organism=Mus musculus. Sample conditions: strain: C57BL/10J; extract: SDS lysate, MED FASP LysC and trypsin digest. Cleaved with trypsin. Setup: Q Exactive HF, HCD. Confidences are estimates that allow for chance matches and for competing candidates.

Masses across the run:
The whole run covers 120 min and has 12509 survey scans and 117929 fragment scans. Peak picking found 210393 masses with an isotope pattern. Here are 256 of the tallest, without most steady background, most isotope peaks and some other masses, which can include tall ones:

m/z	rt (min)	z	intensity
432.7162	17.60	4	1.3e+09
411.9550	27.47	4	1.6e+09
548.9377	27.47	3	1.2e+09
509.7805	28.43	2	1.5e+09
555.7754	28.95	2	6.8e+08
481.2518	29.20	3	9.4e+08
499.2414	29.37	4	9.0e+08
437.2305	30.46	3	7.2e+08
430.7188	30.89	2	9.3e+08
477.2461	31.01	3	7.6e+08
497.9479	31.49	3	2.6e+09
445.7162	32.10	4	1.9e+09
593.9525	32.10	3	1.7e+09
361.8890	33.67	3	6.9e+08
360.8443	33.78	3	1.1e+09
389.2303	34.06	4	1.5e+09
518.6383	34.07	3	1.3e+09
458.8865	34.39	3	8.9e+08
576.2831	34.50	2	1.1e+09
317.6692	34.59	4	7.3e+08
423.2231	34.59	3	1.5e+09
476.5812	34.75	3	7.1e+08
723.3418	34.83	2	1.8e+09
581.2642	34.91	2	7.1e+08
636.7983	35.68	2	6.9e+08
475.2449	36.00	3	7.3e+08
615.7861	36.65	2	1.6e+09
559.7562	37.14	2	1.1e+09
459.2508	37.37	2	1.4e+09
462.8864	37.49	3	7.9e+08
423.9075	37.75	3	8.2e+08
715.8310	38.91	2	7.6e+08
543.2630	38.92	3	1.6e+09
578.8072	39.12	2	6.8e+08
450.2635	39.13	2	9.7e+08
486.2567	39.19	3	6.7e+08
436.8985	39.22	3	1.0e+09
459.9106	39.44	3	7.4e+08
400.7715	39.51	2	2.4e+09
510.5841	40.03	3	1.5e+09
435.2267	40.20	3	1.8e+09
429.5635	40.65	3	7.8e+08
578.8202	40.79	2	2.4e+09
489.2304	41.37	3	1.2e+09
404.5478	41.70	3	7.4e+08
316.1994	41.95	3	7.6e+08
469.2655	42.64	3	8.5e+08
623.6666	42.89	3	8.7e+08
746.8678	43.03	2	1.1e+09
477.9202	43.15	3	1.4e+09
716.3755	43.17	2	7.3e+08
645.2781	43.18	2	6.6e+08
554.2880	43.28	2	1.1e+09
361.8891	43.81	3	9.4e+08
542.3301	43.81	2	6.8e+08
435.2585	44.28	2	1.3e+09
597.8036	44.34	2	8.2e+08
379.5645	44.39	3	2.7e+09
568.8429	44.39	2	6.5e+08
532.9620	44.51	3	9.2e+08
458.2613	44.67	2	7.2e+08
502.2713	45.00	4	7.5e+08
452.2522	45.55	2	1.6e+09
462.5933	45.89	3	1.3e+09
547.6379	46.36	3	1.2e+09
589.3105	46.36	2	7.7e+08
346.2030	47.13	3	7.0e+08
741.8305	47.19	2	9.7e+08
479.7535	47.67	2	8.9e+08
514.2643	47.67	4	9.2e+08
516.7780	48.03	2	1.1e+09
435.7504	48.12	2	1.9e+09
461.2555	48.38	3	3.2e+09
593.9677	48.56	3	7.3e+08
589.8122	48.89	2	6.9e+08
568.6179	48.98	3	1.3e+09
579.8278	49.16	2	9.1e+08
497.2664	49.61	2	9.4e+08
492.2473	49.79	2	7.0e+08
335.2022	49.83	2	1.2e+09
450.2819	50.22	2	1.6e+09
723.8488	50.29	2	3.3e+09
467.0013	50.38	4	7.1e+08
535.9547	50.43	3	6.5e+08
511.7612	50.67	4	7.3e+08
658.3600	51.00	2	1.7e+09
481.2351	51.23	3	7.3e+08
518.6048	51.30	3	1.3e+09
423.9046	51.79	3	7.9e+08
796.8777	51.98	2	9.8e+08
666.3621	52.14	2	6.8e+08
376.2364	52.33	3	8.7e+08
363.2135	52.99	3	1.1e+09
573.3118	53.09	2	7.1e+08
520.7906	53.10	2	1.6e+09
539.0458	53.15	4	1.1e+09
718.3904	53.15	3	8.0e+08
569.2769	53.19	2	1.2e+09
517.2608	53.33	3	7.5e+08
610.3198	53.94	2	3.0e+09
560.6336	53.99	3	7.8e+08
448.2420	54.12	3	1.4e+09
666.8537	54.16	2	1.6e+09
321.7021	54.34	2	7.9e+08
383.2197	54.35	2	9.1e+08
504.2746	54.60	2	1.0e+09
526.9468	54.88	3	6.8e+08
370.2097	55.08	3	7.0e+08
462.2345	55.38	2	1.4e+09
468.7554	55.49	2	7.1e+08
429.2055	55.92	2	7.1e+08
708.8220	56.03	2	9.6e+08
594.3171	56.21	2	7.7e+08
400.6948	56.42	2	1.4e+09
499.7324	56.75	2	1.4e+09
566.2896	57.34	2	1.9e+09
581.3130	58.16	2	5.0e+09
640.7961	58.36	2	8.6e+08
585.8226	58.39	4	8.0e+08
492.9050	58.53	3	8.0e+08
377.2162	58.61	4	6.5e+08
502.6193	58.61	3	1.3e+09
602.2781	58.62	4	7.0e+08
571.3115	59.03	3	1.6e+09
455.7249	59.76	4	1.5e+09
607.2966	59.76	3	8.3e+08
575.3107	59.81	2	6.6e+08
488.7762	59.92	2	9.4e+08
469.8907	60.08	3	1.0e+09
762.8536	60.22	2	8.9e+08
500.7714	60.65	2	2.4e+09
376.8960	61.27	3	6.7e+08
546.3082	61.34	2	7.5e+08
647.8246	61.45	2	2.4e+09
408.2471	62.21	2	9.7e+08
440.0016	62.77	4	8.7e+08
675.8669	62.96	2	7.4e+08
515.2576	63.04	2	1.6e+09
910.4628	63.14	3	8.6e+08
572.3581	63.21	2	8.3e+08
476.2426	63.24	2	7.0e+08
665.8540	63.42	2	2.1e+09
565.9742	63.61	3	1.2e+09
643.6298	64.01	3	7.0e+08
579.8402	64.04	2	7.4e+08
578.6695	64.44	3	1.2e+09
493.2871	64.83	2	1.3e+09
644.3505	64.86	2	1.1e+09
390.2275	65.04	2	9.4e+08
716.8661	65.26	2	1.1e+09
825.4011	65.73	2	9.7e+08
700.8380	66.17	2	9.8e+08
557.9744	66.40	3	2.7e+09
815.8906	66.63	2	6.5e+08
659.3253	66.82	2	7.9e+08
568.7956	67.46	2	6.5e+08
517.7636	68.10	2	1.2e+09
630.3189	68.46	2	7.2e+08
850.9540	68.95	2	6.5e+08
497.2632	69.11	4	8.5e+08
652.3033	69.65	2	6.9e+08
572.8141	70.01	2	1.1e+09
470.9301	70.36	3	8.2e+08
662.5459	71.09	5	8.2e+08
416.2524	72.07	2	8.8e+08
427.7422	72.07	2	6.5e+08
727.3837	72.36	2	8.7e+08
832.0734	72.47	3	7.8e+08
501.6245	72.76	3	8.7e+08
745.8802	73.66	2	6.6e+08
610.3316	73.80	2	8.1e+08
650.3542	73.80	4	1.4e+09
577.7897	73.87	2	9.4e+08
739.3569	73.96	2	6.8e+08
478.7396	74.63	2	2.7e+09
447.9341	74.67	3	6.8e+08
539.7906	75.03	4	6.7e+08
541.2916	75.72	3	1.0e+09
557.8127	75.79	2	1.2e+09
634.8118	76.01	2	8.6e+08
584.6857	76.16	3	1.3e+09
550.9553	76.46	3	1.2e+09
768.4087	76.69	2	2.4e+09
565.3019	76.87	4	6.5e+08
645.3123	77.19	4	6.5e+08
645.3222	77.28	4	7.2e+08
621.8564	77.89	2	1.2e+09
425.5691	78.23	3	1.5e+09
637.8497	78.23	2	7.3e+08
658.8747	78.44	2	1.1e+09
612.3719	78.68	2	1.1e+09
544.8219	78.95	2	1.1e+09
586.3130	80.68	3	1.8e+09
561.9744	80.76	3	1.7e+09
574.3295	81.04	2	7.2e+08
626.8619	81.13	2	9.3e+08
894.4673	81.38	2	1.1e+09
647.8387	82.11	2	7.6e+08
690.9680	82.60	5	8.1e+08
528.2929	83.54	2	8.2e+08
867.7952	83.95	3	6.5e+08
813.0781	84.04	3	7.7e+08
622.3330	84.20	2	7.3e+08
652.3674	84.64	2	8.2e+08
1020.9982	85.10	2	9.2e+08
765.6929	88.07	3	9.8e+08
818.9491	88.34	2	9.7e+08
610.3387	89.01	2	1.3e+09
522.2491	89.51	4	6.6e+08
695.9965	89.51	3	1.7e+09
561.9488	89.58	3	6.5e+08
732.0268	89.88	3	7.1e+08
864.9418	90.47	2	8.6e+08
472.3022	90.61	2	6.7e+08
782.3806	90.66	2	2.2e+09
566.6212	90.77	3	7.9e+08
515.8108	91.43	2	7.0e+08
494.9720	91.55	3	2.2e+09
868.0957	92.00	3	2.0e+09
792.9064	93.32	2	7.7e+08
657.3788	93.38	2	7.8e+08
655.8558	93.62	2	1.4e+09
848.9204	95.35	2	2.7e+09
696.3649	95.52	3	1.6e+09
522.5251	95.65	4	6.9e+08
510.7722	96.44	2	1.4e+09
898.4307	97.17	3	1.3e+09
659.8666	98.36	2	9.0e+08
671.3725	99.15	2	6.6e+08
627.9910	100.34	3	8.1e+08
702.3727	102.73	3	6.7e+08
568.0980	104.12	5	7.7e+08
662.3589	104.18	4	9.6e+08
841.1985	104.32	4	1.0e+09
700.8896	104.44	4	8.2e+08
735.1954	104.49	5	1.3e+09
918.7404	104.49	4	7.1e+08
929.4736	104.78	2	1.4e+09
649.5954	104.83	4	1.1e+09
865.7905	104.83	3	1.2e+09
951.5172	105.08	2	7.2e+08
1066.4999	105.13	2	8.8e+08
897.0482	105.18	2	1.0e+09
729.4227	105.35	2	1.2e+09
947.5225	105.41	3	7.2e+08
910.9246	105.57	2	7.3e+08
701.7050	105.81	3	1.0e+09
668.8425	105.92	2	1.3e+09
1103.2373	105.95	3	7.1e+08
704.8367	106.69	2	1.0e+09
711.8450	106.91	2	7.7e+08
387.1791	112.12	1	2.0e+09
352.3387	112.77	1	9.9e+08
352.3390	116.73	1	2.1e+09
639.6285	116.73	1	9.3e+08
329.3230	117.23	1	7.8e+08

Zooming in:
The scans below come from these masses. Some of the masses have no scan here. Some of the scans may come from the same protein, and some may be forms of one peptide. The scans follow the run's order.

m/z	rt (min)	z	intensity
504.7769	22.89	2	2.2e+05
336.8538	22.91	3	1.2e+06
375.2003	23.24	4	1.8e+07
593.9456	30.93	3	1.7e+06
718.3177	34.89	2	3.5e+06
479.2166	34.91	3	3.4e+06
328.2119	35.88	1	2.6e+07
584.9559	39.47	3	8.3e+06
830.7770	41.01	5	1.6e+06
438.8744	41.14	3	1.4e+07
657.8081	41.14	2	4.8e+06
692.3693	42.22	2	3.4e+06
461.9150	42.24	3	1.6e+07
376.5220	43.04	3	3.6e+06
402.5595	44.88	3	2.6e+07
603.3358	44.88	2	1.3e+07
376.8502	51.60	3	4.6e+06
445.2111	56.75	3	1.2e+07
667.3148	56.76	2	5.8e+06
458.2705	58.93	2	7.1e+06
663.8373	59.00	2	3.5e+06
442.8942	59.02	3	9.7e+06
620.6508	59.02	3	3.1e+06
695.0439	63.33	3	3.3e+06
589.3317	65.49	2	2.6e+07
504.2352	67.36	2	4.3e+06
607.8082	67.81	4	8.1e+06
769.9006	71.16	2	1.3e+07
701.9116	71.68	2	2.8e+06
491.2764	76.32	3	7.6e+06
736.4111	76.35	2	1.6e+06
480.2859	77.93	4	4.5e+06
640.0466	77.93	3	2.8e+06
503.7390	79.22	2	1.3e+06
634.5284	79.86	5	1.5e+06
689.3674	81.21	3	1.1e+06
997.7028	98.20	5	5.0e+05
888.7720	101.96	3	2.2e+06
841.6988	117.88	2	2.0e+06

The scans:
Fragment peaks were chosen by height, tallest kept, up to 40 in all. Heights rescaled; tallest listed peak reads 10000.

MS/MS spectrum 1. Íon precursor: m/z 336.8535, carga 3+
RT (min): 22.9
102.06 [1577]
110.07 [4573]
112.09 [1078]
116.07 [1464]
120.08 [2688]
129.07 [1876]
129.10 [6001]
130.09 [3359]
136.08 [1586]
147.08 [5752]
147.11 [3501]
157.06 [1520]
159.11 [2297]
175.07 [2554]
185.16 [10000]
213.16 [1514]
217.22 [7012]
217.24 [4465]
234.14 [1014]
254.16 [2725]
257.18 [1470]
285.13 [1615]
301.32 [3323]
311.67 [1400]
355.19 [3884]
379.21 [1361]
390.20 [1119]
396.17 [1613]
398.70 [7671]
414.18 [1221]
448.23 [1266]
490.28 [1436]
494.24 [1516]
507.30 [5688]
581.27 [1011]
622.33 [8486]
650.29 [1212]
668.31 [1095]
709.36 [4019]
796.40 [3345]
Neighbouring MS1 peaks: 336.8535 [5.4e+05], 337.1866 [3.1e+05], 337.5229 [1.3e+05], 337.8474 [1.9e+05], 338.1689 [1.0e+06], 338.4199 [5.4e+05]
Proposed sequence: LVSSDGRFK (0.99)
Fragment ions: 112.09 imm(R-NH3), 120.08 imm(F), 129.10 y1-H2O, 130.09 y1-NH3, 147.08 int(SS-CO), 147.11 y1, 157.06 int(SS-H2O), 175.07 int(SS), 185.16 a2, 213.16 b2, 254.16 y4(2+), 311.67 y5(2+), 355.19 y6(2+), 398.70 y7(2+), 448.23 y8(2+), 490.28 y4-NH3, 507.30 y4, 622.33 y5, 709.36 y6, 796.40 y7

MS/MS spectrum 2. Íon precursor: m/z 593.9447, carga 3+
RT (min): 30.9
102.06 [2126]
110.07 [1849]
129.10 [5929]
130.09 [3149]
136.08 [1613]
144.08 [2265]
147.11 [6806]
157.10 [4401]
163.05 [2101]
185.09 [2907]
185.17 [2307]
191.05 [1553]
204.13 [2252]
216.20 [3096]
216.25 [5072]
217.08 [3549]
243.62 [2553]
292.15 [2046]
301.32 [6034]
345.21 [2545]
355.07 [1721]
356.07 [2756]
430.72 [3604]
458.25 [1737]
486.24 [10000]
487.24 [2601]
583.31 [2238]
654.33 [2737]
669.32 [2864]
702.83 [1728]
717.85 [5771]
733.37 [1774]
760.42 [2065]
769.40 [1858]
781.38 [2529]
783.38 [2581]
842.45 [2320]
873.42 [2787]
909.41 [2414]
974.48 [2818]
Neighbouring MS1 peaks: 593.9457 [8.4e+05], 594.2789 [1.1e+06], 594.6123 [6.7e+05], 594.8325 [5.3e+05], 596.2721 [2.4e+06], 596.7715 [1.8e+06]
Proposed sequence: RSNQPAETDSMSLSEK (0.90)
Fragment ions: 102.06 imm(E), 129.10 y1-H2O, 130.09 y1-NH3, 147.11 y1, 243.62 b4(2+), 292.15 b5(2+), 458.25 a4, 486.24 b4, 654.33 b6, 781.38 y7, 783.38 b7

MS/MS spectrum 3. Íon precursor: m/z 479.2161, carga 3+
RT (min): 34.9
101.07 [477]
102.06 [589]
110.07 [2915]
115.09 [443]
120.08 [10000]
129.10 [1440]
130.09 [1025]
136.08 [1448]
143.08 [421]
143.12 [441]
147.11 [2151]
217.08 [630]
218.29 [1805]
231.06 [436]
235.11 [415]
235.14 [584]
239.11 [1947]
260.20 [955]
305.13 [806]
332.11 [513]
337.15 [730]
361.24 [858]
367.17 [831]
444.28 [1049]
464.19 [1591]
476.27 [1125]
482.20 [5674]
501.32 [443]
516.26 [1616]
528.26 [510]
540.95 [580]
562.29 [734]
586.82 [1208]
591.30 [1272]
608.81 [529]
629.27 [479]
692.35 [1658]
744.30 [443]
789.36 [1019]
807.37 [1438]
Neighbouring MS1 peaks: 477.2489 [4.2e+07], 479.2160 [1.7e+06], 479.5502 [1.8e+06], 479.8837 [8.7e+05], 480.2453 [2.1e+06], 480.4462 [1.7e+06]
Proposed sequence: HTQDFDTDDTLK (0.99)
Fragment ions: 101.07 imm(Q), 110.07 imm(H), 120.08 imm(F), 129.10 y1-H2O, 130.09 y1-NH3, 147.11 y1, 217.08 int(DT), 231.06 int(DD), 239.11 b2, 260.20 y2, 332.11 int(DTD), 361.24 y3, 367.17 b3, 464.19 b4-H2O, 476.27 y4, 482.20 b4, 591.30 y5, 629.27 b5, 692.35 y6, 744.30 b6, 789.36 y7-H2O, 807.37 y7

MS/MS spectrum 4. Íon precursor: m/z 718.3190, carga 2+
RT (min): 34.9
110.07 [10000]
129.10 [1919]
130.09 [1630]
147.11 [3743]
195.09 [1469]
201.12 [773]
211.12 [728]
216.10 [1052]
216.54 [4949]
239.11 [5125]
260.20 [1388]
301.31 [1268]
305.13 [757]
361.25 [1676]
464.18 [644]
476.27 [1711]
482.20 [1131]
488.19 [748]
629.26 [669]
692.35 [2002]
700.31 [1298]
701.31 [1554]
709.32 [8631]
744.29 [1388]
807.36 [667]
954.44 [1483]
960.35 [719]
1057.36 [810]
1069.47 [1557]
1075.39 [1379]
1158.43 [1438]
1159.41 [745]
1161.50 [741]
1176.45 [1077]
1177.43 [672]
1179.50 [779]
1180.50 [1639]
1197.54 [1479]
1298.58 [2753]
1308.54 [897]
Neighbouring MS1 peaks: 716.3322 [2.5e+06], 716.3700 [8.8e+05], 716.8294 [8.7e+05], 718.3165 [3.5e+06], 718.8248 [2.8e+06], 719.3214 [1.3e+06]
The same neutral mass as scan 3, at another charge and at about the same time. Recurring here: scan 3's b4, b5, b6, y1, y2, y3, y4 and y6.
Proposed sequence: HTQDFDTDDTLK (0.99)
Fragment ions: 110.07 imm(H), 129.10 y1-H2O, 130.09 y1-NH3, 147.11 y1, 211.12 a2, 239.11 b2, 260.20 y2, 361.25 y3, 464.18 b4-H2O, 476.27 y4, 482.20 b4, 629.26 b5, 692.35 y6, 709.32 p-H2O(2+), 744.29 b6, 954.44 y8, 1069.47 y9, 1075.39 b9, 1158.43 b10-H2O, 1159.41 b10-NH3, 1176.45 b10, 1180.50 y10-NH3, 1197.54 y10, 1298.58 y11

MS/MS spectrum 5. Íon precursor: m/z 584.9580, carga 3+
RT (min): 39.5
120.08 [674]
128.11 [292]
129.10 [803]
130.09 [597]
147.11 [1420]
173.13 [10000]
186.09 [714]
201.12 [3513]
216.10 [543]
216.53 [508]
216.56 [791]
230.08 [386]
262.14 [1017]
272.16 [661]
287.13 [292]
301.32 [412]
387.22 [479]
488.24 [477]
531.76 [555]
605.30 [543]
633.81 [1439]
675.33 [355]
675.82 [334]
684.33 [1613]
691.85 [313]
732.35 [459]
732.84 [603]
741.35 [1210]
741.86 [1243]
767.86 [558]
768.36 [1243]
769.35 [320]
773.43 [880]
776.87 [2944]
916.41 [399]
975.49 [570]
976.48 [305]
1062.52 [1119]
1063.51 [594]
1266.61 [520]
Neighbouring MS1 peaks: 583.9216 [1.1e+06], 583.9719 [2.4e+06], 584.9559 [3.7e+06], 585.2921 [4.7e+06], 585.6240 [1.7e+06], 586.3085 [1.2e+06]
Proposed sequence: SLANTGFSSDQRNIDK (0.99)
Fragment ions: 120.08 imm(F), 129.10 y1-H2O, 130.09 y1-NH3, 147.11 y1, 173.13 a2, 186.09 int(AN), 201.12 b2, 216.10 int(NT), 262.14 y2, 272.16 b3, 287.13 int(ANT), 387.22 y6(2+), 531.76 y9(2+), 605.30 y10(2+), 633.81 y11(2+), 675.33 y12-H2O(2+), 675.82 y12-NH3(2+), 684.33 y12(2+), 732.35 y13-H2O(2+), 732.84 y13-NH3(2+), 741.35 y13(2+), 741.86 y13(2+) iso1, 767.86 y14-H2O(2+), 768.36 y14-NH3(2+), 773.43 y6, 776.87 y14(2+), 975.49 y8, 1062.52 y9, 1266.61 y11

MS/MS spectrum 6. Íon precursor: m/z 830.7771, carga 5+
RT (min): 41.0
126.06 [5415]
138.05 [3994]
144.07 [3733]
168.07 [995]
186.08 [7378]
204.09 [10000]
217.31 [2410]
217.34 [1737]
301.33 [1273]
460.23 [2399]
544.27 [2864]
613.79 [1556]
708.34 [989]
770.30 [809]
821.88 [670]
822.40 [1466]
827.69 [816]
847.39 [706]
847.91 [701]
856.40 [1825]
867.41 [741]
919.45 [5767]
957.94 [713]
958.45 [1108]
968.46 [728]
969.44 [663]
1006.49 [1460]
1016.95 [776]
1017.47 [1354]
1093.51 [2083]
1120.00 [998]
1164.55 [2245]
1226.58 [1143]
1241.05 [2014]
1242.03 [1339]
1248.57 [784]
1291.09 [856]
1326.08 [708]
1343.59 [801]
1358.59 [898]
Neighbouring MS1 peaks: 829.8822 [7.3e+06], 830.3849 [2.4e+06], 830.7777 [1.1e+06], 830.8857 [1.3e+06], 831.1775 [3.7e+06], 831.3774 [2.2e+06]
Proposed sequence: unidentified

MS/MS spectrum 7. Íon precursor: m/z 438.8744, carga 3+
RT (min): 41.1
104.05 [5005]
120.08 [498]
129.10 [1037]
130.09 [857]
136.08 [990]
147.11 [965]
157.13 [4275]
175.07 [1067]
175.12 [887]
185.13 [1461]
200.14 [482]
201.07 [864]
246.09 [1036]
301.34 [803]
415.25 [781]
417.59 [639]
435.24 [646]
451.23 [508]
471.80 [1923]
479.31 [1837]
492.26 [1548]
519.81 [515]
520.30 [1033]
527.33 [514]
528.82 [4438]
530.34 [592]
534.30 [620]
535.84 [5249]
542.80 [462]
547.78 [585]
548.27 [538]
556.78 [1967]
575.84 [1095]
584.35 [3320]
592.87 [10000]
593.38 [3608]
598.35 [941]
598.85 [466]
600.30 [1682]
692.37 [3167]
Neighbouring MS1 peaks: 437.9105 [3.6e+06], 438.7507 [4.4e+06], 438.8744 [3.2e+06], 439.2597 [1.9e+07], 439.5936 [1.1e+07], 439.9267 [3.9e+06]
Proposed sequence: DSENYRVFER (0.99)
Fragment ions: 120.08 imm(F), 136.08 imm(Y), 175.07 a2, 175.12 y1, 435.24 y6(2+), 451.23 y3, 492.26 y7(2+), 547.78 y8-H2O(2+), 548.27 y8-NH3(2+), 556.78 y8(2+)

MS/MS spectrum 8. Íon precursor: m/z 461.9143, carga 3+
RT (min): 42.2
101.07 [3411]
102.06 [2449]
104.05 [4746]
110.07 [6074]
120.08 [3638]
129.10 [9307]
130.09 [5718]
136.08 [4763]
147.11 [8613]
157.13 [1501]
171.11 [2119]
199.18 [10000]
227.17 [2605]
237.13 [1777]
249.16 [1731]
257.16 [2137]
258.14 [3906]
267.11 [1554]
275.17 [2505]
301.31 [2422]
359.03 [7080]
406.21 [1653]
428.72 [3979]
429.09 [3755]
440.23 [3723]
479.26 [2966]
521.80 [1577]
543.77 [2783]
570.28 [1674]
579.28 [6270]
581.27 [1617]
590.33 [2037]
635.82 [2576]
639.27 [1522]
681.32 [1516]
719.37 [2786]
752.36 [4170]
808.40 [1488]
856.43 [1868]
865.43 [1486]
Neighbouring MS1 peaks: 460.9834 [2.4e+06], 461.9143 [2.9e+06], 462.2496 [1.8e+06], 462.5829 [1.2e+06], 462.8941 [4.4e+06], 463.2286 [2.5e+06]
Proposed sequence: ILATEHEALMQK (0.99)
Fragment ions: 101.07 imm(Q), 102.06 imm(E), 104.05 imm(M), 110.07 imm(H), 129.10 y1-H2O, 130.09 y1-NH3, 147.11 y1, 199.18 a2, 227.17 b2, 257.16 y2-H2O, 258.14 y2-NH3, 267.11 int(EH), 275.17 y2, 406.21 y3, 428.72 y7(2+), 543.77 y9(2+), 570.28 y10-H2O(2+), 579.28 y10(2+), 590.33 y5, 635.82 y11(2+), 719.37 y6, 856.43 y7, 865.43 b8

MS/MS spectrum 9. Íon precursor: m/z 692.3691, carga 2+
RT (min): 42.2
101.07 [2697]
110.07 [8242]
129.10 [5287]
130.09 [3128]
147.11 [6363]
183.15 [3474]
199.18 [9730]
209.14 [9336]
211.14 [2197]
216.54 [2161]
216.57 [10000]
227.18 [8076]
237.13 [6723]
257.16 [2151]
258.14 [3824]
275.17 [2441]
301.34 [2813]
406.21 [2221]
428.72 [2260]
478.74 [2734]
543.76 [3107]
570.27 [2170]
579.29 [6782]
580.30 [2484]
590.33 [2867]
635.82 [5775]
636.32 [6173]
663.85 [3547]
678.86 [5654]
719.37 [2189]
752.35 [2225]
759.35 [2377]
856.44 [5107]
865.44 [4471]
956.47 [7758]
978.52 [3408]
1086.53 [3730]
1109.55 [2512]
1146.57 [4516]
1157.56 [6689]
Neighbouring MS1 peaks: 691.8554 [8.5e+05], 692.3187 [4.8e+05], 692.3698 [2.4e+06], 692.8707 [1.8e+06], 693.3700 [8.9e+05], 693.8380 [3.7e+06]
Same neutral mass as scan 8, in a different charge state and at about the same time. Shared peaks include that scan's y3, y5, y6, y7, y7(2+), y9(2+), y10(2+) and y11(2+).
Proposed sequence: ILATEHEALMQK (0.99)
Fragment ions: 101.07 imm(Q), 110.07 imm(H), 129.10 y1-H2O, 130.09 y1-NH3, 147.11 y1, 199.18 a2, 227.18 b2, 257.16 y2-H2O, 258.14 y2-NH3, 275.17 y2, 406.21 y3, 428.72 y7(2+), 543.76 y9(2+), 570.27 y10-H2O(2+), 579.29 y10(2+), 590.33 y5, 635.82 y11(2+), 636.32 y11(2+) iso1, 719.37 y6, 856.44 y7, 865.44 b8, 978.52 b9, 1086.53 y9, 1109.55 b10, 1157.56 y10

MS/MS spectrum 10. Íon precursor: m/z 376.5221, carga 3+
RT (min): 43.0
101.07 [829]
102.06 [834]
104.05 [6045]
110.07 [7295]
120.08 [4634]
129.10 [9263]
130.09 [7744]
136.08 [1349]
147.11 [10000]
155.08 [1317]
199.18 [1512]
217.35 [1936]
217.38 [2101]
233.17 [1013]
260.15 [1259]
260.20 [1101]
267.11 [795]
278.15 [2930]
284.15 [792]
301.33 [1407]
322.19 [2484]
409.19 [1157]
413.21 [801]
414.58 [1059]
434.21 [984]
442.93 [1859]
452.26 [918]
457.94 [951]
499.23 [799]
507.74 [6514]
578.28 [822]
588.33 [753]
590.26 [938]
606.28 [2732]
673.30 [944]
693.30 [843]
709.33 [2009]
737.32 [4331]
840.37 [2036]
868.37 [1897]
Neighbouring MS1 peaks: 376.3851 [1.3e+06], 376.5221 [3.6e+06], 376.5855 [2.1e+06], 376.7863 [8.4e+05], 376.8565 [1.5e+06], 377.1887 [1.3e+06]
Proposed sequence: LFRNGMMMK (0.99)
Fragment ions: 104.05 imm(M), 120.08 imm(F), 129.10 y1-H2O, 130.09 y1-NH3, 147.11 y1, 233.17 a2, 278.15 y2, 409.19 y3, 434.21 y7(2+), 499.23 y8-NH3(2+), 507.74 y8(2+), 588.33 b5

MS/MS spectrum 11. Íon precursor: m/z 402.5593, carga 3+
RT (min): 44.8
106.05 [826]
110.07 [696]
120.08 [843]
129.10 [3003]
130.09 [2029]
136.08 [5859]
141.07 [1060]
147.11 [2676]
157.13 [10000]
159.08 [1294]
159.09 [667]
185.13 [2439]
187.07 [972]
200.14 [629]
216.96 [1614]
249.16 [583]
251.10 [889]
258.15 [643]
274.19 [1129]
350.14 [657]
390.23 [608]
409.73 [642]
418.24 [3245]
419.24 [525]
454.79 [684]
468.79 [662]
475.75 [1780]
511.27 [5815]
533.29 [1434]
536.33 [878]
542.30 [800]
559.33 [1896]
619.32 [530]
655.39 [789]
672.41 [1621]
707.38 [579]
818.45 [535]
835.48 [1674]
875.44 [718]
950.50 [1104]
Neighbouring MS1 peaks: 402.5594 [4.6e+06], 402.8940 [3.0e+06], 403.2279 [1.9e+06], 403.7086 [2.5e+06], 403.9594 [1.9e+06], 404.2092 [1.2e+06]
Proposed sequence: ALADYIRQQK (0.99)
Fragment ions: 129.10 y1-H2O, 130.09 y1-NH3, 136.08 imm(Y), 147.11 y1, 157.13 a2, 159.08 int(AD-CO), 185.13 b2, 187.07 int(AD), 258.15 y2-NH3, 350.14 int(ADY), 409.73 y6-NH3(2+), 418.24 y6(2+), 475.75 y7(2+), 511.27 y8(2+), 542.30 y4-NH3, 559.33 y4, 655.39 y5-NH3, 672.41 y5, 818.45 y6-NH3, 835.48 y6, 950.50 y7

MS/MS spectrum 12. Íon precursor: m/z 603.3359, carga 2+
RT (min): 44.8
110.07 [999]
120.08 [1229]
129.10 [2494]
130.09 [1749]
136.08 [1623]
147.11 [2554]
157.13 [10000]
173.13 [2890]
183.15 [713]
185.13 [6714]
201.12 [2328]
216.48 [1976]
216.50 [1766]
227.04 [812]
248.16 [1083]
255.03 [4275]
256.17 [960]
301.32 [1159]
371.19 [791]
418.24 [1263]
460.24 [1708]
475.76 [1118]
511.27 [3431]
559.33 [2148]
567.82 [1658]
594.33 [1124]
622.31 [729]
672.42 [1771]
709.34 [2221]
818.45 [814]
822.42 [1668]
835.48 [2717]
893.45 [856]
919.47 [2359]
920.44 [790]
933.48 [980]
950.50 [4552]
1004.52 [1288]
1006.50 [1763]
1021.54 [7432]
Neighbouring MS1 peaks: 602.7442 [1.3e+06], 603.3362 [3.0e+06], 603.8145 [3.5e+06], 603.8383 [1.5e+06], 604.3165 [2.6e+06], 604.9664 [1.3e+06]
Same neutral mass as scan 11, at another charge and at about the same time. The peaks in common include scan 11's y1, y4, y5, y6, y6(2+), y7, y7(2+) and y8(2+).
Proposed sequence: ALADYIRQQK (0.99)
Fragment ions: 129.10 y1-H2O, 130.09 y1-NH3, 136.08 imm(Y), 147.11 y1, 157.13 a2, 185.13 b2, 256.17 b3, 371.19 b4, 418.24 y6(2+), 475.76 y7(2+), 511.27 y8(2+), 559.33 y4, 567.82 y9(2+), 594.33 p-H2O(2+), 672.42 y5, 818.45 y6-NH3, 835.48 y6, 933.48 y7-NH3, 950.50 y7, 1004.52 y8-NH3, 1021.54 y8
Apparently also in the isolation window: SLSPLSGTTDTK (2+, m/z 603.82): 201.12 b2, 248.16 y2, 622.31 y6, 709.34 y7, 822.42 y8, 919.47 y9, 1006.50 y10

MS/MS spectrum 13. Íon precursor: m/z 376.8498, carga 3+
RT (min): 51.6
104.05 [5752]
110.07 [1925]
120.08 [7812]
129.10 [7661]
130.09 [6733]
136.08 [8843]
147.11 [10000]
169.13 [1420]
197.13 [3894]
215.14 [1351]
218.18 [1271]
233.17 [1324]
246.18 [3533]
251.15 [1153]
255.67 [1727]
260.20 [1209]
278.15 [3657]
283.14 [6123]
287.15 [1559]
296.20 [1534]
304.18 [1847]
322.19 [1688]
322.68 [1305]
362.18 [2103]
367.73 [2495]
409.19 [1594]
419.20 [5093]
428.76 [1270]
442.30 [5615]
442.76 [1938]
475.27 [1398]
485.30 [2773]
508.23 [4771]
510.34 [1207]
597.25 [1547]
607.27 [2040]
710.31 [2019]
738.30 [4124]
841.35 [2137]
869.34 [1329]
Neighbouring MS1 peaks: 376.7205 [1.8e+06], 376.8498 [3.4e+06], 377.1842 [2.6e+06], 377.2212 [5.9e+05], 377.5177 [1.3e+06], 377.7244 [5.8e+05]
Against scan 10, the neutral mass is about 0.98 Da heavier. Shared peaks include scan 10's y1, y2 and y3. Moved by the same mass, divided by the ion's charge: scan 10's y8(2+) to 508.23.
Proposed sequence: LFRN(+0.98)GMMMK (0.95)
Fragment ions: 104.05 imm(M), 120.08 imm(F), 129.10 y1-H2O, 130.09 y1-NH3, 147.11 y1, 233.17 a2, 278.15 y2, 409.19 y3, 419.20 int(FRN(+0.98)), 508.23 y8(2+), 597.25 y5

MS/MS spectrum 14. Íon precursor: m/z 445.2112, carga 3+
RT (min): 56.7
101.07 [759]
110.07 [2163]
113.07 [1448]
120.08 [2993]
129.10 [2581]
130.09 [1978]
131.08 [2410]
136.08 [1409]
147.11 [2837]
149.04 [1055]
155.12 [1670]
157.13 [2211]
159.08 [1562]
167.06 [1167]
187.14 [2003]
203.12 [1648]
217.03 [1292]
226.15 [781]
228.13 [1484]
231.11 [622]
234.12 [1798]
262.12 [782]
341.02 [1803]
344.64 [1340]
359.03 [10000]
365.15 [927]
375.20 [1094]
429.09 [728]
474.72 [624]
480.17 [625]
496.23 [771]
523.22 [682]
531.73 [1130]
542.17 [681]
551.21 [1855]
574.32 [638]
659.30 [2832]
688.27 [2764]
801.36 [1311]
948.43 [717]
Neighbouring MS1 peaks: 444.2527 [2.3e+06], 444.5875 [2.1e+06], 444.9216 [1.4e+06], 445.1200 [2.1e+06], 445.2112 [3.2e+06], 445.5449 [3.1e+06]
Proposed sequence: GTINFLHADCDK (0.99)
Fragment ions: 110.07 imm(H), 120.08 imm(F), 129.10 y1-H2O, 130.09 y1-NH3, 131.08 a2, 147.11 y1, 159.08 b2, 344.64 y6(2+), 365.15 y3, 375.20 int(INF), 474.72 y8(2+), 480.17 y4, 523.22 y9-NH3(2+), 531.73 y9(2+), 551.21 y5, 688.27 y6, 801.36 y7, 948.43 y8

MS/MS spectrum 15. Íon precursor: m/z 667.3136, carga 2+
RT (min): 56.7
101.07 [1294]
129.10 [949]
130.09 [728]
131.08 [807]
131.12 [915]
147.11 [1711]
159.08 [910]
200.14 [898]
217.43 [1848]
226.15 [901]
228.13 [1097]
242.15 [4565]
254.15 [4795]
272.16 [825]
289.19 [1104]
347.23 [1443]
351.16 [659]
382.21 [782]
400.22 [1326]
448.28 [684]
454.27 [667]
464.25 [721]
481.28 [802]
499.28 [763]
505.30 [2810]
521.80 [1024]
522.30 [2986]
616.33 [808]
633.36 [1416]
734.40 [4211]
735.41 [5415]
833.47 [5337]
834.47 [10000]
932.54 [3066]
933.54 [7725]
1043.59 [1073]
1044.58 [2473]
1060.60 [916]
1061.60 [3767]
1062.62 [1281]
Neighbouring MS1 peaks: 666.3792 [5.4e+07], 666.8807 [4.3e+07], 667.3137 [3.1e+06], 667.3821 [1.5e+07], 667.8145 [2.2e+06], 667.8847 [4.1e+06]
Proposed sequence: GTINFLHADCDK (0.90)
Fragment ions: 129.10 y1-H2O, 130.09 y1-NH3, 131.08 a2, 147.11 y1, 159.08 b2, 254.15 b3-H2O, 272.16 b3
Apparently also in the isolation window: GTIQVVTQGTSLK (2+, m/z 666.38): 347.23 y3, 400.22 b4, 448.28 y4, 499.28 b5, 505.30 y5, 633.36 y6, 734.40 y7, 833.47 y8, 932.54 y9, 1060.60 y10

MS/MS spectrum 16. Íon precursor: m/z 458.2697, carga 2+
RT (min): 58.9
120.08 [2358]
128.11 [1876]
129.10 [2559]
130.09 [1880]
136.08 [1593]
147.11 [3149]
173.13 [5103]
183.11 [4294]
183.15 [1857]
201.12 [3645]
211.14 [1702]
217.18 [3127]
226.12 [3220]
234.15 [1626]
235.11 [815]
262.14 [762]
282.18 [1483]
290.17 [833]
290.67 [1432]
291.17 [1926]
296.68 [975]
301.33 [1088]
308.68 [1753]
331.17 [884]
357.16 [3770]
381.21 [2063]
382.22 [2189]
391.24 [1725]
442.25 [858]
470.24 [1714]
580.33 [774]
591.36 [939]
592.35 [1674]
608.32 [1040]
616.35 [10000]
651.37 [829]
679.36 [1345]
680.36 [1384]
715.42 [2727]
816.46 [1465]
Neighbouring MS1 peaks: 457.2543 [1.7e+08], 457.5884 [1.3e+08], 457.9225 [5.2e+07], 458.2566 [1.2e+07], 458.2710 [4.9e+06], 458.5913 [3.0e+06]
Proposed sequence: VTVPQMIK (0.99)
Fragment ions: 129.10 y1-H2O, 130.09 y1-NH3, 147.11 y1, 173.13 a2, 183.11 b2-H2O, 201.12 b2, 226.12 int(PQ), 282.18 b3-H2O, 308.68 y5(2+), 357.16 int(PQM), 391.24 y3, 470.24 int(PQMI), 616.35 y5, 715.42 y6, 816.46 y7

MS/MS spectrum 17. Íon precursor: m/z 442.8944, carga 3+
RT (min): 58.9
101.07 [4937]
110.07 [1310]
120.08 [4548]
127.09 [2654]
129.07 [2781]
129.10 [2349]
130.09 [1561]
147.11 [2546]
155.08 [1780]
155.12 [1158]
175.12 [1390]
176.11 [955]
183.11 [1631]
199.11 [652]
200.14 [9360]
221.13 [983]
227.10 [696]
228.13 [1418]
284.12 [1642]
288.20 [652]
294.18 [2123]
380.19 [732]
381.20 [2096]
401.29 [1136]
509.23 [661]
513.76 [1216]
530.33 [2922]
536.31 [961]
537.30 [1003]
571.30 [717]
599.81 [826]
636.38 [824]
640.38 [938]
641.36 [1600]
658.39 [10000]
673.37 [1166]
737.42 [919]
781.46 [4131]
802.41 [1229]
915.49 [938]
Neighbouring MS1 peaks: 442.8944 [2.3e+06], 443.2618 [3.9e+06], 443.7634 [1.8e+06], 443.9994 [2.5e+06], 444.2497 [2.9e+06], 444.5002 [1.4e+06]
Proposed sequence: GAGPEIEHLEFK (0.99)
Fragment ions: 101.07 a2, 110.07 imm(H), 120.08 imm(F), 129.07 b2, 129.10 y1-H2O, 130.09 y1-NH3, 147.11 y1, 284.12 int(GPE), 294.18 y2, 380.19 int(IEH), 381.20 y9(3+), 509.23 int(EIEH), 513.76 y8-H2O(2+), 536.31 y4, 571.30 y9(2+), 599.81 y10(2+), 673.37 y5, 802.41 y6, 915.49 y7

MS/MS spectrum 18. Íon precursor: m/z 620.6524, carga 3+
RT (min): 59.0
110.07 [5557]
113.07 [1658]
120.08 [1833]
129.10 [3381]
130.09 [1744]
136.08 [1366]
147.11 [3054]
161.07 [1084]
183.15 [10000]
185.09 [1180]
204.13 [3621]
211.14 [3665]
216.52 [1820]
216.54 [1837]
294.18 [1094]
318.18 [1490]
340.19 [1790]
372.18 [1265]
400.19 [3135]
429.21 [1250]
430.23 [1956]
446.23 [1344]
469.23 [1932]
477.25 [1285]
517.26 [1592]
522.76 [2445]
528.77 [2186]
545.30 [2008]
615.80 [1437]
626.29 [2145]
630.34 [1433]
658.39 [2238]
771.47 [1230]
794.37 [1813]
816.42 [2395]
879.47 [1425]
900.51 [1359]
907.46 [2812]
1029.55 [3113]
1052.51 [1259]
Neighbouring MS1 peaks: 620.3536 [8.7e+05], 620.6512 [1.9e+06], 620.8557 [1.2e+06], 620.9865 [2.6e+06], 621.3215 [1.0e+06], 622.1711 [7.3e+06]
Proposed sequence: ARGDPEPAIHWISPEGK (0.99)
Fragment ions: 110.07 imm(H), 129.10 y1-H2O, 130.09 y1-NH3, 147.11 y1, 185.09 int(SP), 204.13 y2, 400.19 b4, 430.23 y4, 477.25 y8(2+), 517.26 y5, 522.76 b10(2+), 615.80 b11(2+), 626.29 b6, 630.34 y6, 794.37 b8, 816.42 y7, 879.47 a9, 907.46 b9

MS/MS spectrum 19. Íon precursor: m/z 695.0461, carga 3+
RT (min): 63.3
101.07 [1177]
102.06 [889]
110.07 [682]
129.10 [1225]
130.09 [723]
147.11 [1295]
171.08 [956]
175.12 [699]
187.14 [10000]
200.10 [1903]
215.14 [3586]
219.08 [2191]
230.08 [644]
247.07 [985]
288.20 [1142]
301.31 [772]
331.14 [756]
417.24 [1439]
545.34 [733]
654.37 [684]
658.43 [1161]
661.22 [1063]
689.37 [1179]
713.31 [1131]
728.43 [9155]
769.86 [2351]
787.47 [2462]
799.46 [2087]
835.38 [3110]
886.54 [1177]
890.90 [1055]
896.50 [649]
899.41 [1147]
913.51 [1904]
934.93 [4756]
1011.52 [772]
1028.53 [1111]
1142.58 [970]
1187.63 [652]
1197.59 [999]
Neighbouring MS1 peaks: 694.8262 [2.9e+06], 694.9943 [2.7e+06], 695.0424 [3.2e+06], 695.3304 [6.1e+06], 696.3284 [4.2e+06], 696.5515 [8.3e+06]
Proposed sequence: QLRQQLEDGEVEIERLK (0.99)
Fragment ions: 101.07 a1, 102.06 imm(E), 129.10 y1-H2O, 130.09 y1-NH3, 147.11 y1, 545.34 y4, 654.37 b5, 658.43 y5, 689.37 p-NH3(3+), 787.47 y6, 886.54 y7, 896.50 b7, 1011.52 b8, 1187.63 y10, 1197.59 b10

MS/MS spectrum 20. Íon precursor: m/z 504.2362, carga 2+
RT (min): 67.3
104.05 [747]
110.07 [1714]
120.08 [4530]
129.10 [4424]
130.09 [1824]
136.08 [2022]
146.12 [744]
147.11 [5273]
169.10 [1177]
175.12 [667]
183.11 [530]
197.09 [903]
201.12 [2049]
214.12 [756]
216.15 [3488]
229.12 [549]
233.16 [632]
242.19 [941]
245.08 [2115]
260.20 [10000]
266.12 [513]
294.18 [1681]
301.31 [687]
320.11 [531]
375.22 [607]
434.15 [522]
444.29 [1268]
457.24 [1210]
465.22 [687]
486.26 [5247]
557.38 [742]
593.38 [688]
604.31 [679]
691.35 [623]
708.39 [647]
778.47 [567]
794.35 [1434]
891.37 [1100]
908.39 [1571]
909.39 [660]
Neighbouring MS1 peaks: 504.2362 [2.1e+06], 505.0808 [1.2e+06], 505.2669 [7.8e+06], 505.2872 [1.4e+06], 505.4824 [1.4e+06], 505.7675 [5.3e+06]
Proposed sequence: VNCSFYFK (0.99)
Fragment ions: 120.08 imm(F), 129.10 y1-H2O, 130.09 y1-NH3, 136.08 imm(Y), 147.11 y1, 197.09 b2-NH3, 214.12 b2, 294.18 y2, 457.24 y3, 604.31 y4, 691.35 y5, 794.35 y6, 891.37 y7-NH3, 908.39 y7

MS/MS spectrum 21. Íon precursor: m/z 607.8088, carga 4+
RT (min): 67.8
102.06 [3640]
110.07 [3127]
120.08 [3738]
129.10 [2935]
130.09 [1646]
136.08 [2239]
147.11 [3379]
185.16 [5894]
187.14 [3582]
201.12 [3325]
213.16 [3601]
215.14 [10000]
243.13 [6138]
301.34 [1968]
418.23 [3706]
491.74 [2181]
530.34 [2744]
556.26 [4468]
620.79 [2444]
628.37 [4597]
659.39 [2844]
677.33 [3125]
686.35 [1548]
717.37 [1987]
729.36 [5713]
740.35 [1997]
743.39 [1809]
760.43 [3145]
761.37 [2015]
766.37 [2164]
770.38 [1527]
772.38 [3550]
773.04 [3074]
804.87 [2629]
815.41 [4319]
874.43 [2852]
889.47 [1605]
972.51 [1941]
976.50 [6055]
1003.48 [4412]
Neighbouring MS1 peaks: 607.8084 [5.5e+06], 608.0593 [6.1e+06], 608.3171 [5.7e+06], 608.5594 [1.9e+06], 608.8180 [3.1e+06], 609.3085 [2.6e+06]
Proposed sequence: LEELSRIMHDEVSETENIRK (0.99)
Fragment ions: 102.06 imm(E), 110.07 imm(H), 129.10 y1-H2O, 130.09 y1-NH3, 147.11 y1, 201.12 int(LS), 215.14 a2, 243.13 b2, 530.34 y4, 659.39 y5, 677.33 b11(2+), 686.35 y17(3+), 729.36 y18(3+), 743.39 y6-NH3, 760.43 y6, 761.37 b19(3+), 770.38 b13(2+), 772.38 y19(3+), 889.47 y7, 972.51 b8, 976.50 y8

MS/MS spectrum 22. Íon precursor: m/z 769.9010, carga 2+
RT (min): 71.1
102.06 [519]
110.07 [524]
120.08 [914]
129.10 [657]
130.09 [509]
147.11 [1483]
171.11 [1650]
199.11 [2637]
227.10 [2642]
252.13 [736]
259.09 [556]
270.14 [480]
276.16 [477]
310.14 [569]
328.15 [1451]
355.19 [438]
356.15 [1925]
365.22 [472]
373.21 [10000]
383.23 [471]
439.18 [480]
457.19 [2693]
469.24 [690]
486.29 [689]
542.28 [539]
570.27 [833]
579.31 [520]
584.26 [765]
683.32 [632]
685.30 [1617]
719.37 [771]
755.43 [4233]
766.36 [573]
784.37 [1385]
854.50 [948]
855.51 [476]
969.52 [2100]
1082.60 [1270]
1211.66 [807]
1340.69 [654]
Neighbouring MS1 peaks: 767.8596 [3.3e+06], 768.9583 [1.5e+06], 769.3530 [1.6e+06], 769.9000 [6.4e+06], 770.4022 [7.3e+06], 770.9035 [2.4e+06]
Proposed sequence: TPEEIDVPATIPEK (0.99)
Fragment ions: 102.06 imm(E), 129.10 y1-H2O, 130.09 y1-NH3, 147.11 y1, 171.11 a2, 199.11 b2, 227.10 int(PE), 252.13 int(PAT-H2O), 259.09 int(EE), 270.14 int(PAT), 276.16 y2, 310.14 b3-H2O, 328.15 b3, 355.19 y3-H2O, 356.15 int(PEE), 373.21 y3, 383.23 int(PATI), 439.18 b4-H2O, 457.19 b4, 486.29 y4, 542.28 a5, 570.27 b5, 584.26 int(PEEID), 683.32 int(PEEIDV), 685.30 b6, 719.37 y13(2+), 755.43 y7, 766.36 b7-H2O, 784.37 b7, 854.50 y8, 969.52 y9, 1082.60 y10, 1211.66 y11, 1340.69 y12

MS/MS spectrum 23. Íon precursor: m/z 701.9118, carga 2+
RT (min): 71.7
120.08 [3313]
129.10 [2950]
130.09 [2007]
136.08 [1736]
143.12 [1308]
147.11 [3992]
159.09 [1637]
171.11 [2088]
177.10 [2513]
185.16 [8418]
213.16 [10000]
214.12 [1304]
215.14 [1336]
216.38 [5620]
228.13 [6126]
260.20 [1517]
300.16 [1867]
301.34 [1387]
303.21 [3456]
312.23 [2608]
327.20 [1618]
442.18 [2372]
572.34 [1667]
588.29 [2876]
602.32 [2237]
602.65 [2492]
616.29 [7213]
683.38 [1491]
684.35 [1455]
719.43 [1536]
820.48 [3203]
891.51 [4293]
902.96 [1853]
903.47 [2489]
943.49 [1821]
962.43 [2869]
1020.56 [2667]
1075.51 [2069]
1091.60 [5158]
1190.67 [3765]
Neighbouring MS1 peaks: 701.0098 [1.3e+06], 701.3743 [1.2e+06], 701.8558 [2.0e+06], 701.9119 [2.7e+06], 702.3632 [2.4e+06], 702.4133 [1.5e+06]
Proposed sequence: IVVAEATSSTALLK (0.99)
Fragment ions: 129.10 y1-H2O, 130.09 y1-NH3, 143.12 int(VA-CO), 147.11 y1, 171.11 int(VA), 185.16 a2, 213.16 b2, 260.20 y2, 300.16 int(VAE), 312.23 b3, 719.43 y7, 820.48 y8, 891.51 y9, 1020.56 y10, 1091.60 y11, 1190.67 y12

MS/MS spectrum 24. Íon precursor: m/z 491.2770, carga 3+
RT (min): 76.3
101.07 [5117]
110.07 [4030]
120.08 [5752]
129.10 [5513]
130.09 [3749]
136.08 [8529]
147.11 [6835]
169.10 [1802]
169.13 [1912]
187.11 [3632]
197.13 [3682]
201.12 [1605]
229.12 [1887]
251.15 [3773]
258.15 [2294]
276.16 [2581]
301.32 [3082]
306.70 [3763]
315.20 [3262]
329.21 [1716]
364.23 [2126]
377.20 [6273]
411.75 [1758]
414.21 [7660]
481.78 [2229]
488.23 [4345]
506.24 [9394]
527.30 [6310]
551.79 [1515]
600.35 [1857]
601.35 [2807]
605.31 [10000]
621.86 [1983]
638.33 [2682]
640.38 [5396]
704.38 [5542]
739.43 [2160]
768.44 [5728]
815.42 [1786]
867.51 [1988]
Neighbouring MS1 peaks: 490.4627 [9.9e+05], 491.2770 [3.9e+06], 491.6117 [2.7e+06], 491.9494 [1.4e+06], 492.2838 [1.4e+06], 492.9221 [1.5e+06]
Proposed sequence: YLHLLQVVETEK (0.99)
Fragment ions: 101.07 imm(Q), 110.07 imm(H), 129.10 y1-H2O, 130.09 y1-NH3, 136.08 imm(Y), 147.11 y1, 201.12 int(VE-CO), 229.12 int(VE), 251.15 int(LH), 258.15 y2-H2O, 276.16 y2, 364.23 int(LHL), 377.20 y3, 414.21 b3, 488.23 y4-H2O, 506.24 y4, 527.30 b4, 605.31 y5, 640.38 b5, 704.38 y6, 768.44 b6, 815.42 y7-NH3, 867.51 b7

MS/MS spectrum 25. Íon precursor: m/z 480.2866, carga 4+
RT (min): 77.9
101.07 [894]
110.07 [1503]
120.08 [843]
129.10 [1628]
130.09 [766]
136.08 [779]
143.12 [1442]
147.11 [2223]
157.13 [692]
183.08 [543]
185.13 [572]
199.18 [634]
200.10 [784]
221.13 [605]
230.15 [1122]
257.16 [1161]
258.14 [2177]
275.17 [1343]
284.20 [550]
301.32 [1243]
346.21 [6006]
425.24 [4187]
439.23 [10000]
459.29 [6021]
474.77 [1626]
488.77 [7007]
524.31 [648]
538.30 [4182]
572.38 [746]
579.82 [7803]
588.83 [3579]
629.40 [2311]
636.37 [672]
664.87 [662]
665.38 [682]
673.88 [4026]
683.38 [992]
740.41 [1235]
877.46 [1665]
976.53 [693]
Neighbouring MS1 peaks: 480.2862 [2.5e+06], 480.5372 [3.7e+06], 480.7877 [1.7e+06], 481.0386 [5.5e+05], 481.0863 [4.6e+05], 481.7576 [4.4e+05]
Proposed sequence: AIRLNDGHVVTLGLLAQK (0.99)
Fragment ions: 101.07 imm(Q), 110.07 imm(H), 129.10 y1-H2O, 130.09 y1-NH3, 147.11 y1, 157.13 a2, 185.13 b2, 200.10 int(AQ), 230.15 y4(2+), 257.16 y2-H2O, 258.14 y2-NH3, 275.17 y2, 284.20 int(LGL), 346.21 y3, 439.23 b8(2+), 459.29 y4, 488.77 b9(2+), 538.30 b10(2+), 572.38 y5, 579.82 b11-H2O(2+), 588.83 b11(2+), 629.40 y6, 636.37 b12-H2O(2+), 664.87 b13-H2O(2+), 665.38 b6-H2O, 673.88 b13(2+), 740.41 b7, 877.46 b8, 976.53 b9

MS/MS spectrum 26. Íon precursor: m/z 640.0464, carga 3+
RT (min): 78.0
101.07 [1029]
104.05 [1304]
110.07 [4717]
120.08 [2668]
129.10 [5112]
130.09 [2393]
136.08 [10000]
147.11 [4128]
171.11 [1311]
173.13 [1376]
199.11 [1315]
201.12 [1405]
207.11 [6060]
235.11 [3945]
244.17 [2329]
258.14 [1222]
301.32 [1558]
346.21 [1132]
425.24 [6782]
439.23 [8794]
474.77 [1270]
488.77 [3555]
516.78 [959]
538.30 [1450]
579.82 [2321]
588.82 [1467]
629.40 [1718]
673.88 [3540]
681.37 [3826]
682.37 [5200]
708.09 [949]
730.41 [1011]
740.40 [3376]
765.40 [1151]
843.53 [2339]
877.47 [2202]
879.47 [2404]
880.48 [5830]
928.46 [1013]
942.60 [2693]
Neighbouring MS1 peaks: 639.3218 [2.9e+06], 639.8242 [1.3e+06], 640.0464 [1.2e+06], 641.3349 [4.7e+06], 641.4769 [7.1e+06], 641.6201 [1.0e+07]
Same neutral mass as scan 25, at another charge and at about the same time. Shared peaks include scan 25's b8(2+), b9(2+), b10(2+), b11(2+), b13(2+), y1, y3 and y6.
Proposed sequence: AIRLNDGHVVTLGLLAQK (0.99)
Fragment ions: 101.07 imm(Q), 110.07 imm(H), 129.10 y1-H2O, 130.09 y1-NH3, 147.11 y1, 171.11 int(LG), 173.13 int(VT-CO), 201.12 int(VT), 258.14 y2-NH3, 346.21 y3, 439.23 b8(2+), 488.77 b9(2+), 538.30 b10(2+), 579.82 b11-H2O(2+), 588.82 b11(2+), 629.40 y6, 673.88 b13(2+), 740.40 b7, 843.53 y8, 877.47 b8, 942.60 y9

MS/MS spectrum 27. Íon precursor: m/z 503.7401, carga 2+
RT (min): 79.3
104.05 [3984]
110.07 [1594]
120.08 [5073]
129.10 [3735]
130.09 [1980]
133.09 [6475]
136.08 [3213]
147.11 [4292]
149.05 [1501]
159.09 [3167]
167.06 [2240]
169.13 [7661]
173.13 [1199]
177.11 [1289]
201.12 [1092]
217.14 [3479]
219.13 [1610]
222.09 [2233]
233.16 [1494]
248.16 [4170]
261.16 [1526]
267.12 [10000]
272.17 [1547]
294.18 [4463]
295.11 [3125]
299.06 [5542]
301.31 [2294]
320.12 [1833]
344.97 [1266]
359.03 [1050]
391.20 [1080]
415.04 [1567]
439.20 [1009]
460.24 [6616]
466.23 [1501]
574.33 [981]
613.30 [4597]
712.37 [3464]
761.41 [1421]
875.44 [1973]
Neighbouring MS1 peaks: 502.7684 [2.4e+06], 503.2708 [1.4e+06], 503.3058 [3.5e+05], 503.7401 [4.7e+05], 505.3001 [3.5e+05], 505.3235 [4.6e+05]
Proposed sequence: MYVFGDFK (0.99)
Fragment ions: 104.05 imm(M), 120.08 imm(F), 129.10 y1-H2O, 130.09 y1-NH3, 136.08 imm(Y), 147.11 y1, 267.12 a2, 294.18 y2, 295.11 b2, 320.12 int(FGD), 391.20 y3-H2O, 466.23 y4, 613.30 y5, 712.37 y6, 875.44 y7

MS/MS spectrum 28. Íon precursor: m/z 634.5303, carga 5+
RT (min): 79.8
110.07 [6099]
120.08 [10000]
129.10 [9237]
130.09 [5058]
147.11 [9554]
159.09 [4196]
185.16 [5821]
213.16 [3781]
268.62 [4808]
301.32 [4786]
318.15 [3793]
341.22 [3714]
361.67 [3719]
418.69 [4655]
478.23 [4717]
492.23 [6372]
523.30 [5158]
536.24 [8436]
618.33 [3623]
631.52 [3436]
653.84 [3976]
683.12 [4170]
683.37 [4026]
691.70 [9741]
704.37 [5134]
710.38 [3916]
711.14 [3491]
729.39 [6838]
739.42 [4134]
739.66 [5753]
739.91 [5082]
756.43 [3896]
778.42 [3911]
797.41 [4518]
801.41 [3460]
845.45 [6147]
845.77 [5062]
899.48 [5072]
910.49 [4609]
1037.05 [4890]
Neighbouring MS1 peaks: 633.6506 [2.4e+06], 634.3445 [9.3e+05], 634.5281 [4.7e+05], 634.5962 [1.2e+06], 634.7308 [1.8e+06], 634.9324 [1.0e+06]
Proposed sequence: HFNHVSNFIASEIIRNEDISARASAIEK (0.90)
Fragment ions: 110.07 imm(H), 120.08 imm(F), 129.10 y1-H2O, 130.09 y1-NH3, 147.11 y1, 268.62 b4(2+), 318.15 b5(2+), 361.67 b6(2+), 418.69 b7(2+), 492.23 b8(2+), 523.30 y10(2+), 536.24 b4, 691.70 y19(3+), 729.39 y20(3+), 756.43 y7-H2O, 778.42 y21(3+), 1037.05 y19(2+)

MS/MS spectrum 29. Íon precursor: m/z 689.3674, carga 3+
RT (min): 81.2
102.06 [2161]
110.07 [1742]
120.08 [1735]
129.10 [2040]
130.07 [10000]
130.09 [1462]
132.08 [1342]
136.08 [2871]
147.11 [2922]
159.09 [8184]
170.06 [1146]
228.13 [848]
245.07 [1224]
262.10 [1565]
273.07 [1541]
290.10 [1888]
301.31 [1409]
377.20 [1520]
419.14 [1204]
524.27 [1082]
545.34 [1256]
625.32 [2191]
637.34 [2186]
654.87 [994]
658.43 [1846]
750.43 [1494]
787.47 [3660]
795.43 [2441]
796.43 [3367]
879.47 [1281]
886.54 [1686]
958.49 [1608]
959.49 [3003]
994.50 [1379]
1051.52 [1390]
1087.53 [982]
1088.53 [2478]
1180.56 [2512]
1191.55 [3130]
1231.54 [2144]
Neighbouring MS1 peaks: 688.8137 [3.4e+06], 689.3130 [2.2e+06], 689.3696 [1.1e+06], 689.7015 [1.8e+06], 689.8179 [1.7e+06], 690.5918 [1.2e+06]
Compared with scan 19, the neutral mass is about 17.04 Da lighter. The peaks in common include scan 19's y1, y4, y5, y6 and y7. Moved by the same mass: that scan's b5 to 637.34, b7 to 879.47, b8 to 994.50, b10 to 1180.56.
Proposed sequence: (-17.03)-QLRQQLEDGEVEIERLK (0.99)
Fragment ions: 102.06 imm(E), 129.10 y1-H2O, 130.09 y1-NH3, 147.11 y1, 545.34 y4, 637.34 b5, 658.43 y5, 750.43 b6, 787.47 y6, 879.47 b7, 886.54 y7, 994.50 b8, 1051.52 b9, 1180.56 b10
Apparently also in the isolation window: WCEYGLTFTEK (2+, m/z 688.81): 290.10 b2, 377.20 y3, 419.14 b3, 524.27 y4, 625.32 y5, 795.43 y7, 958.49 y8, 1087.53 y9

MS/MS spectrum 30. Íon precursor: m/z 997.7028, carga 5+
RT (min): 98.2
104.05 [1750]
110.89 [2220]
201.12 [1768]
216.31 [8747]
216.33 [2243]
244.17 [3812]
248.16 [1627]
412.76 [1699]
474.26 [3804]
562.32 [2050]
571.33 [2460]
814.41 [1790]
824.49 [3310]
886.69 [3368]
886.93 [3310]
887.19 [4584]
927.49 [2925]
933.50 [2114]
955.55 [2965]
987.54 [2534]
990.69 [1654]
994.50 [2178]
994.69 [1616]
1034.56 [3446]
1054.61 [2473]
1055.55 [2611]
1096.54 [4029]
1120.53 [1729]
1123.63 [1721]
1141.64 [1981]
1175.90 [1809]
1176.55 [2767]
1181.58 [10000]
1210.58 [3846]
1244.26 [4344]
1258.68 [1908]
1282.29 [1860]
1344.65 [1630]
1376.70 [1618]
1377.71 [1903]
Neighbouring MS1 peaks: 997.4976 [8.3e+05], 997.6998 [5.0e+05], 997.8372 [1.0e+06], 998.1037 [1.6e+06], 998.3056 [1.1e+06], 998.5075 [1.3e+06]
Proposed sequence: unknown

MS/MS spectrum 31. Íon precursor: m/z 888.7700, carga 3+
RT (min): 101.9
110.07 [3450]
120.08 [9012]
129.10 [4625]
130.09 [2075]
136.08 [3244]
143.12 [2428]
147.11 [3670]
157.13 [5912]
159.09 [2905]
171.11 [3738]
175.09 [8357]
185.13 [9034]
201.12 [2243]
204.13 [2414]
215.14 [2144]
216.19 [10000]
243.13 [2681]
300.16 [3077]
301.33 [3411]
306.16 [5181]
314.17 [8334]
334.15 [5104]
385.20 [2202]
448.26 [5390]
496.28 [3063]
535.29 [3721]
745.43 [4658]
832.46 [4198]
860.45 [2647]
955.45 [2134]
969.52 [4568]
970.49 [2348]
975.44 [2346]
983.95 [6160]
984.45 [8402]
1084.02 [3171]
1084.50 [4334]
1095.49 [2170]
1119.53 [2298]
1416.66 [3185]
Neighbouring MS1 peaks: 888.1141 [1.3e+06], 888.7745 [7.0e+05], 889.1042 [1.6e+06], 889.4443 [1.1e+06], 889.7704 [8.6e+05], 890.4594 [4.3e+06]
Proposed sequence: ALELASLGCSSDSYANIHSPISPFGK (0.99)
Fragment ions: 110.07 imm(H), 120.08 imm(F), 129.10 y1-H2O, 130.09 y1-NH3, 136.08 imm(Y), 143.12 int(LG-CO), 147.11 y1, 157.13 a2, 171.11 int(LG), 185.13 b2, 201.12 int(SL), 204.13 y2, 215.14 int(LE-CO), 243.13 int(LE), 314.17 b3, 448.26 y4, 535.29 y5, 745.43 y7, 832.46 y8, 955.45 y18(2+), 969.52 y9, 975.44 y19-NH3(2+), 983.95 y19(2+), 984.45 y19(2+) iso1, 1084.02 y21(2+), 1119.53 y22(2+)

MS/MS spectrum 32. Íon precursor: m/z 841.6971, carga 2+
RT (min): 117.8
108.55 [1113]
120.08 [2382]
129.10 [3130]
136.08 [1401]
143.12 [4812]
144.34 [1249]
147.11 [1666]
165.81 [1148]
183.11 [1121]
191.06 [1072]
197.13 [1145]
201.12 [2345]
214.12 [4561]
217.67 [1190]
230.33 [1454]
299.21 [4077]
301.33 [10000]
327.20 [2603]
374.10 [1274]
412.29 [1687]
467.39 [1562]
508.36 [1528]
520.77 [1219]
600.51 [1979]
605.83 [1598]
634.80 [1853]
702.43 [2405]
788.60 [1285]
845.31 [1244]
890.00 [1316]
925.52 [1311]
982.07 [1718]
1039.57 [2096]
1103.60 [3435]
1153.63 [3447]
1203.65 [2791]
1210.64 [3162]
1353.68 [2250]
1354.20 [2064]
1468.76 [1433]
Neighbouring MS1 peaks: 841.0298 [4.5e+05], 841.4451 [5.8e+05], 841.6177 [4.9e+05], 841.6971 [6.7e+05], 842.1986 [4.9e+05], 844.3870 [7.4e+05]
Proposed sequence: none found

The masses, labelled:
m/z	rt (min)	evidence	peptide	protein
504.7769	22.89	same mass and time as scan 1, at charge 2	LVSSDGRFK	Rasgrf1
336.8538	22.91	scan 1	LVSSDGRFK	Rasgrf1
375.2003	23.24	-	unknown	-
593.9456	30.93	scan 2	RSNQPAETDSMSLSEK	Zc3hc1
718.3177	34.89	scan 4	HTQDFDTDDTLK	Rasgrf1
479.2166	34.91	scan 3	HTQDFDTDDTLK	Rasgrf1
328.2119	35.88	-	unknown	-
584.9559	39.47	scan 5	SLANTGFSSDQRNIDK	Rasgrf1
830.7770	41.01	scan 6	unknown	-
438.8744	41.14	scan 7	DSENYRVFER	Erp44
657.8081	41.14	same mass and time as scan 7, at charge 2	DSENYRVFER	Erp44
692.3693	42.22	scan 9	ILATEHEALMQK	Rasgrf1
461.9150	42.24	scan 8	ILATEHEALMQK	Rasgrf1
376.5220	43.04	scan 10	LFRNGMMMK	Erp44
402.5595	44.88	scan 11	ALADYIRQQK	Erp44
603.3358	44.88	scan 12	ALADYIRQQK	Erp44
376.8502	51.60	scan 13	LFRN(+0.98)GMMMK	Erp44
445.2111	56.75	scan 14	GTINFLHADCDK	Erp44
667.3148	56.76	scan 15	GTINFLHADCDK	Erp44
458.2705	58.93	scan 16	VTVPQMIK	Rasgrf1
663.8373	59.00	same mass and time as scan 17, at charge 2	GAGPEIEHLEFK	Rasgrf1
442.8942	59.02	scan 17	GAGPEIEHLEFK	Rasgrf1
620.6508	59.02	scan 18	ARGDPEPAIHWISPEGK	Lrfn5
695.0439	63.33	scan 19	QLRQQLEDGEVEIERLK	Rasgrf1
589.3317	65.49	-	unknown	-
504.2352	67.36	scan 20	VNCSFYFK	U2af1 (or a close relative)
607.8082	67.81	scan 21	LEELSRIMHDEVSETENIRK	Rasgrf1
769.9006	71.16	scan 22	TPEEIDVPATIPEK	Rasgrf1
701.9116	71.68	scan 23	IVVAEATSSTALLK	Lrfn5
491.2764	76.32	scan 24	YLHLLQVVETEK	Rasgrf1
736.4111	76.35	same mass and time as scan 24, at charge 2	YLHLLQVVETEK	Rasgrf1
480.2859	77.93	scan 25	AIRLNDGHVVTLGLLAQK	Rasgrf1
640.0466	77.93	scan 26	AIRLNDGHVVTLGLLAQK	Rasgrf1
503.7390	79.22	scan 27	MYVFGDFK	Erp44
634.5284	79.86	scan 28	HFNHVSNFIASEIIRNEDISARASAIEK	Rasgrf1
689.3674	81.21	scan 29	(-17.03)-QLRQQLEDGEVEIERLK	Rasgrf1
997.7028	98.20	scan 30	unknown	-
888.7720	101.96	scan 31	ALELASLGCSSDSYANIHSPISPFGK	Rasgrf1
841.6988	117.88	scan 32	unknown	-

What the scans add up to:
- Scans 1, 3, 4, 5, 8, 9, 16, 17, 19, 21, 22, 24, 25, 26, 28, 29 and 31: 13 peptides of Ras-specific guanine nucleotide-releasing factor 1 (Rasgrf1, P27671). These scans cover residues 4-21, 132-155, 160-176, 420-439, 542-553, 606-613, 756-781, 798-811, 916-931, 954-965, 1074-1101 and 1154-1162 of its 1262 residues.
- Scans 7, 10, 11, 12, 13, 14, 15 and 27: 5 peptides of Endoplasmic reticulum resident protein 44 (Erp44, Q9D1Q6). These scans cover residues 112-120, 131-140, 171-180, 292-303 and 329-336 of its 406 residues.
- Scans 18 and 23: 2 peptides of Leucine-rich repeat and fibronectin type-III domain-containing protein 5 (Lrfn5, Q8BXA0). These scans cover residues 310-326 and 421-434 of its 719 residues.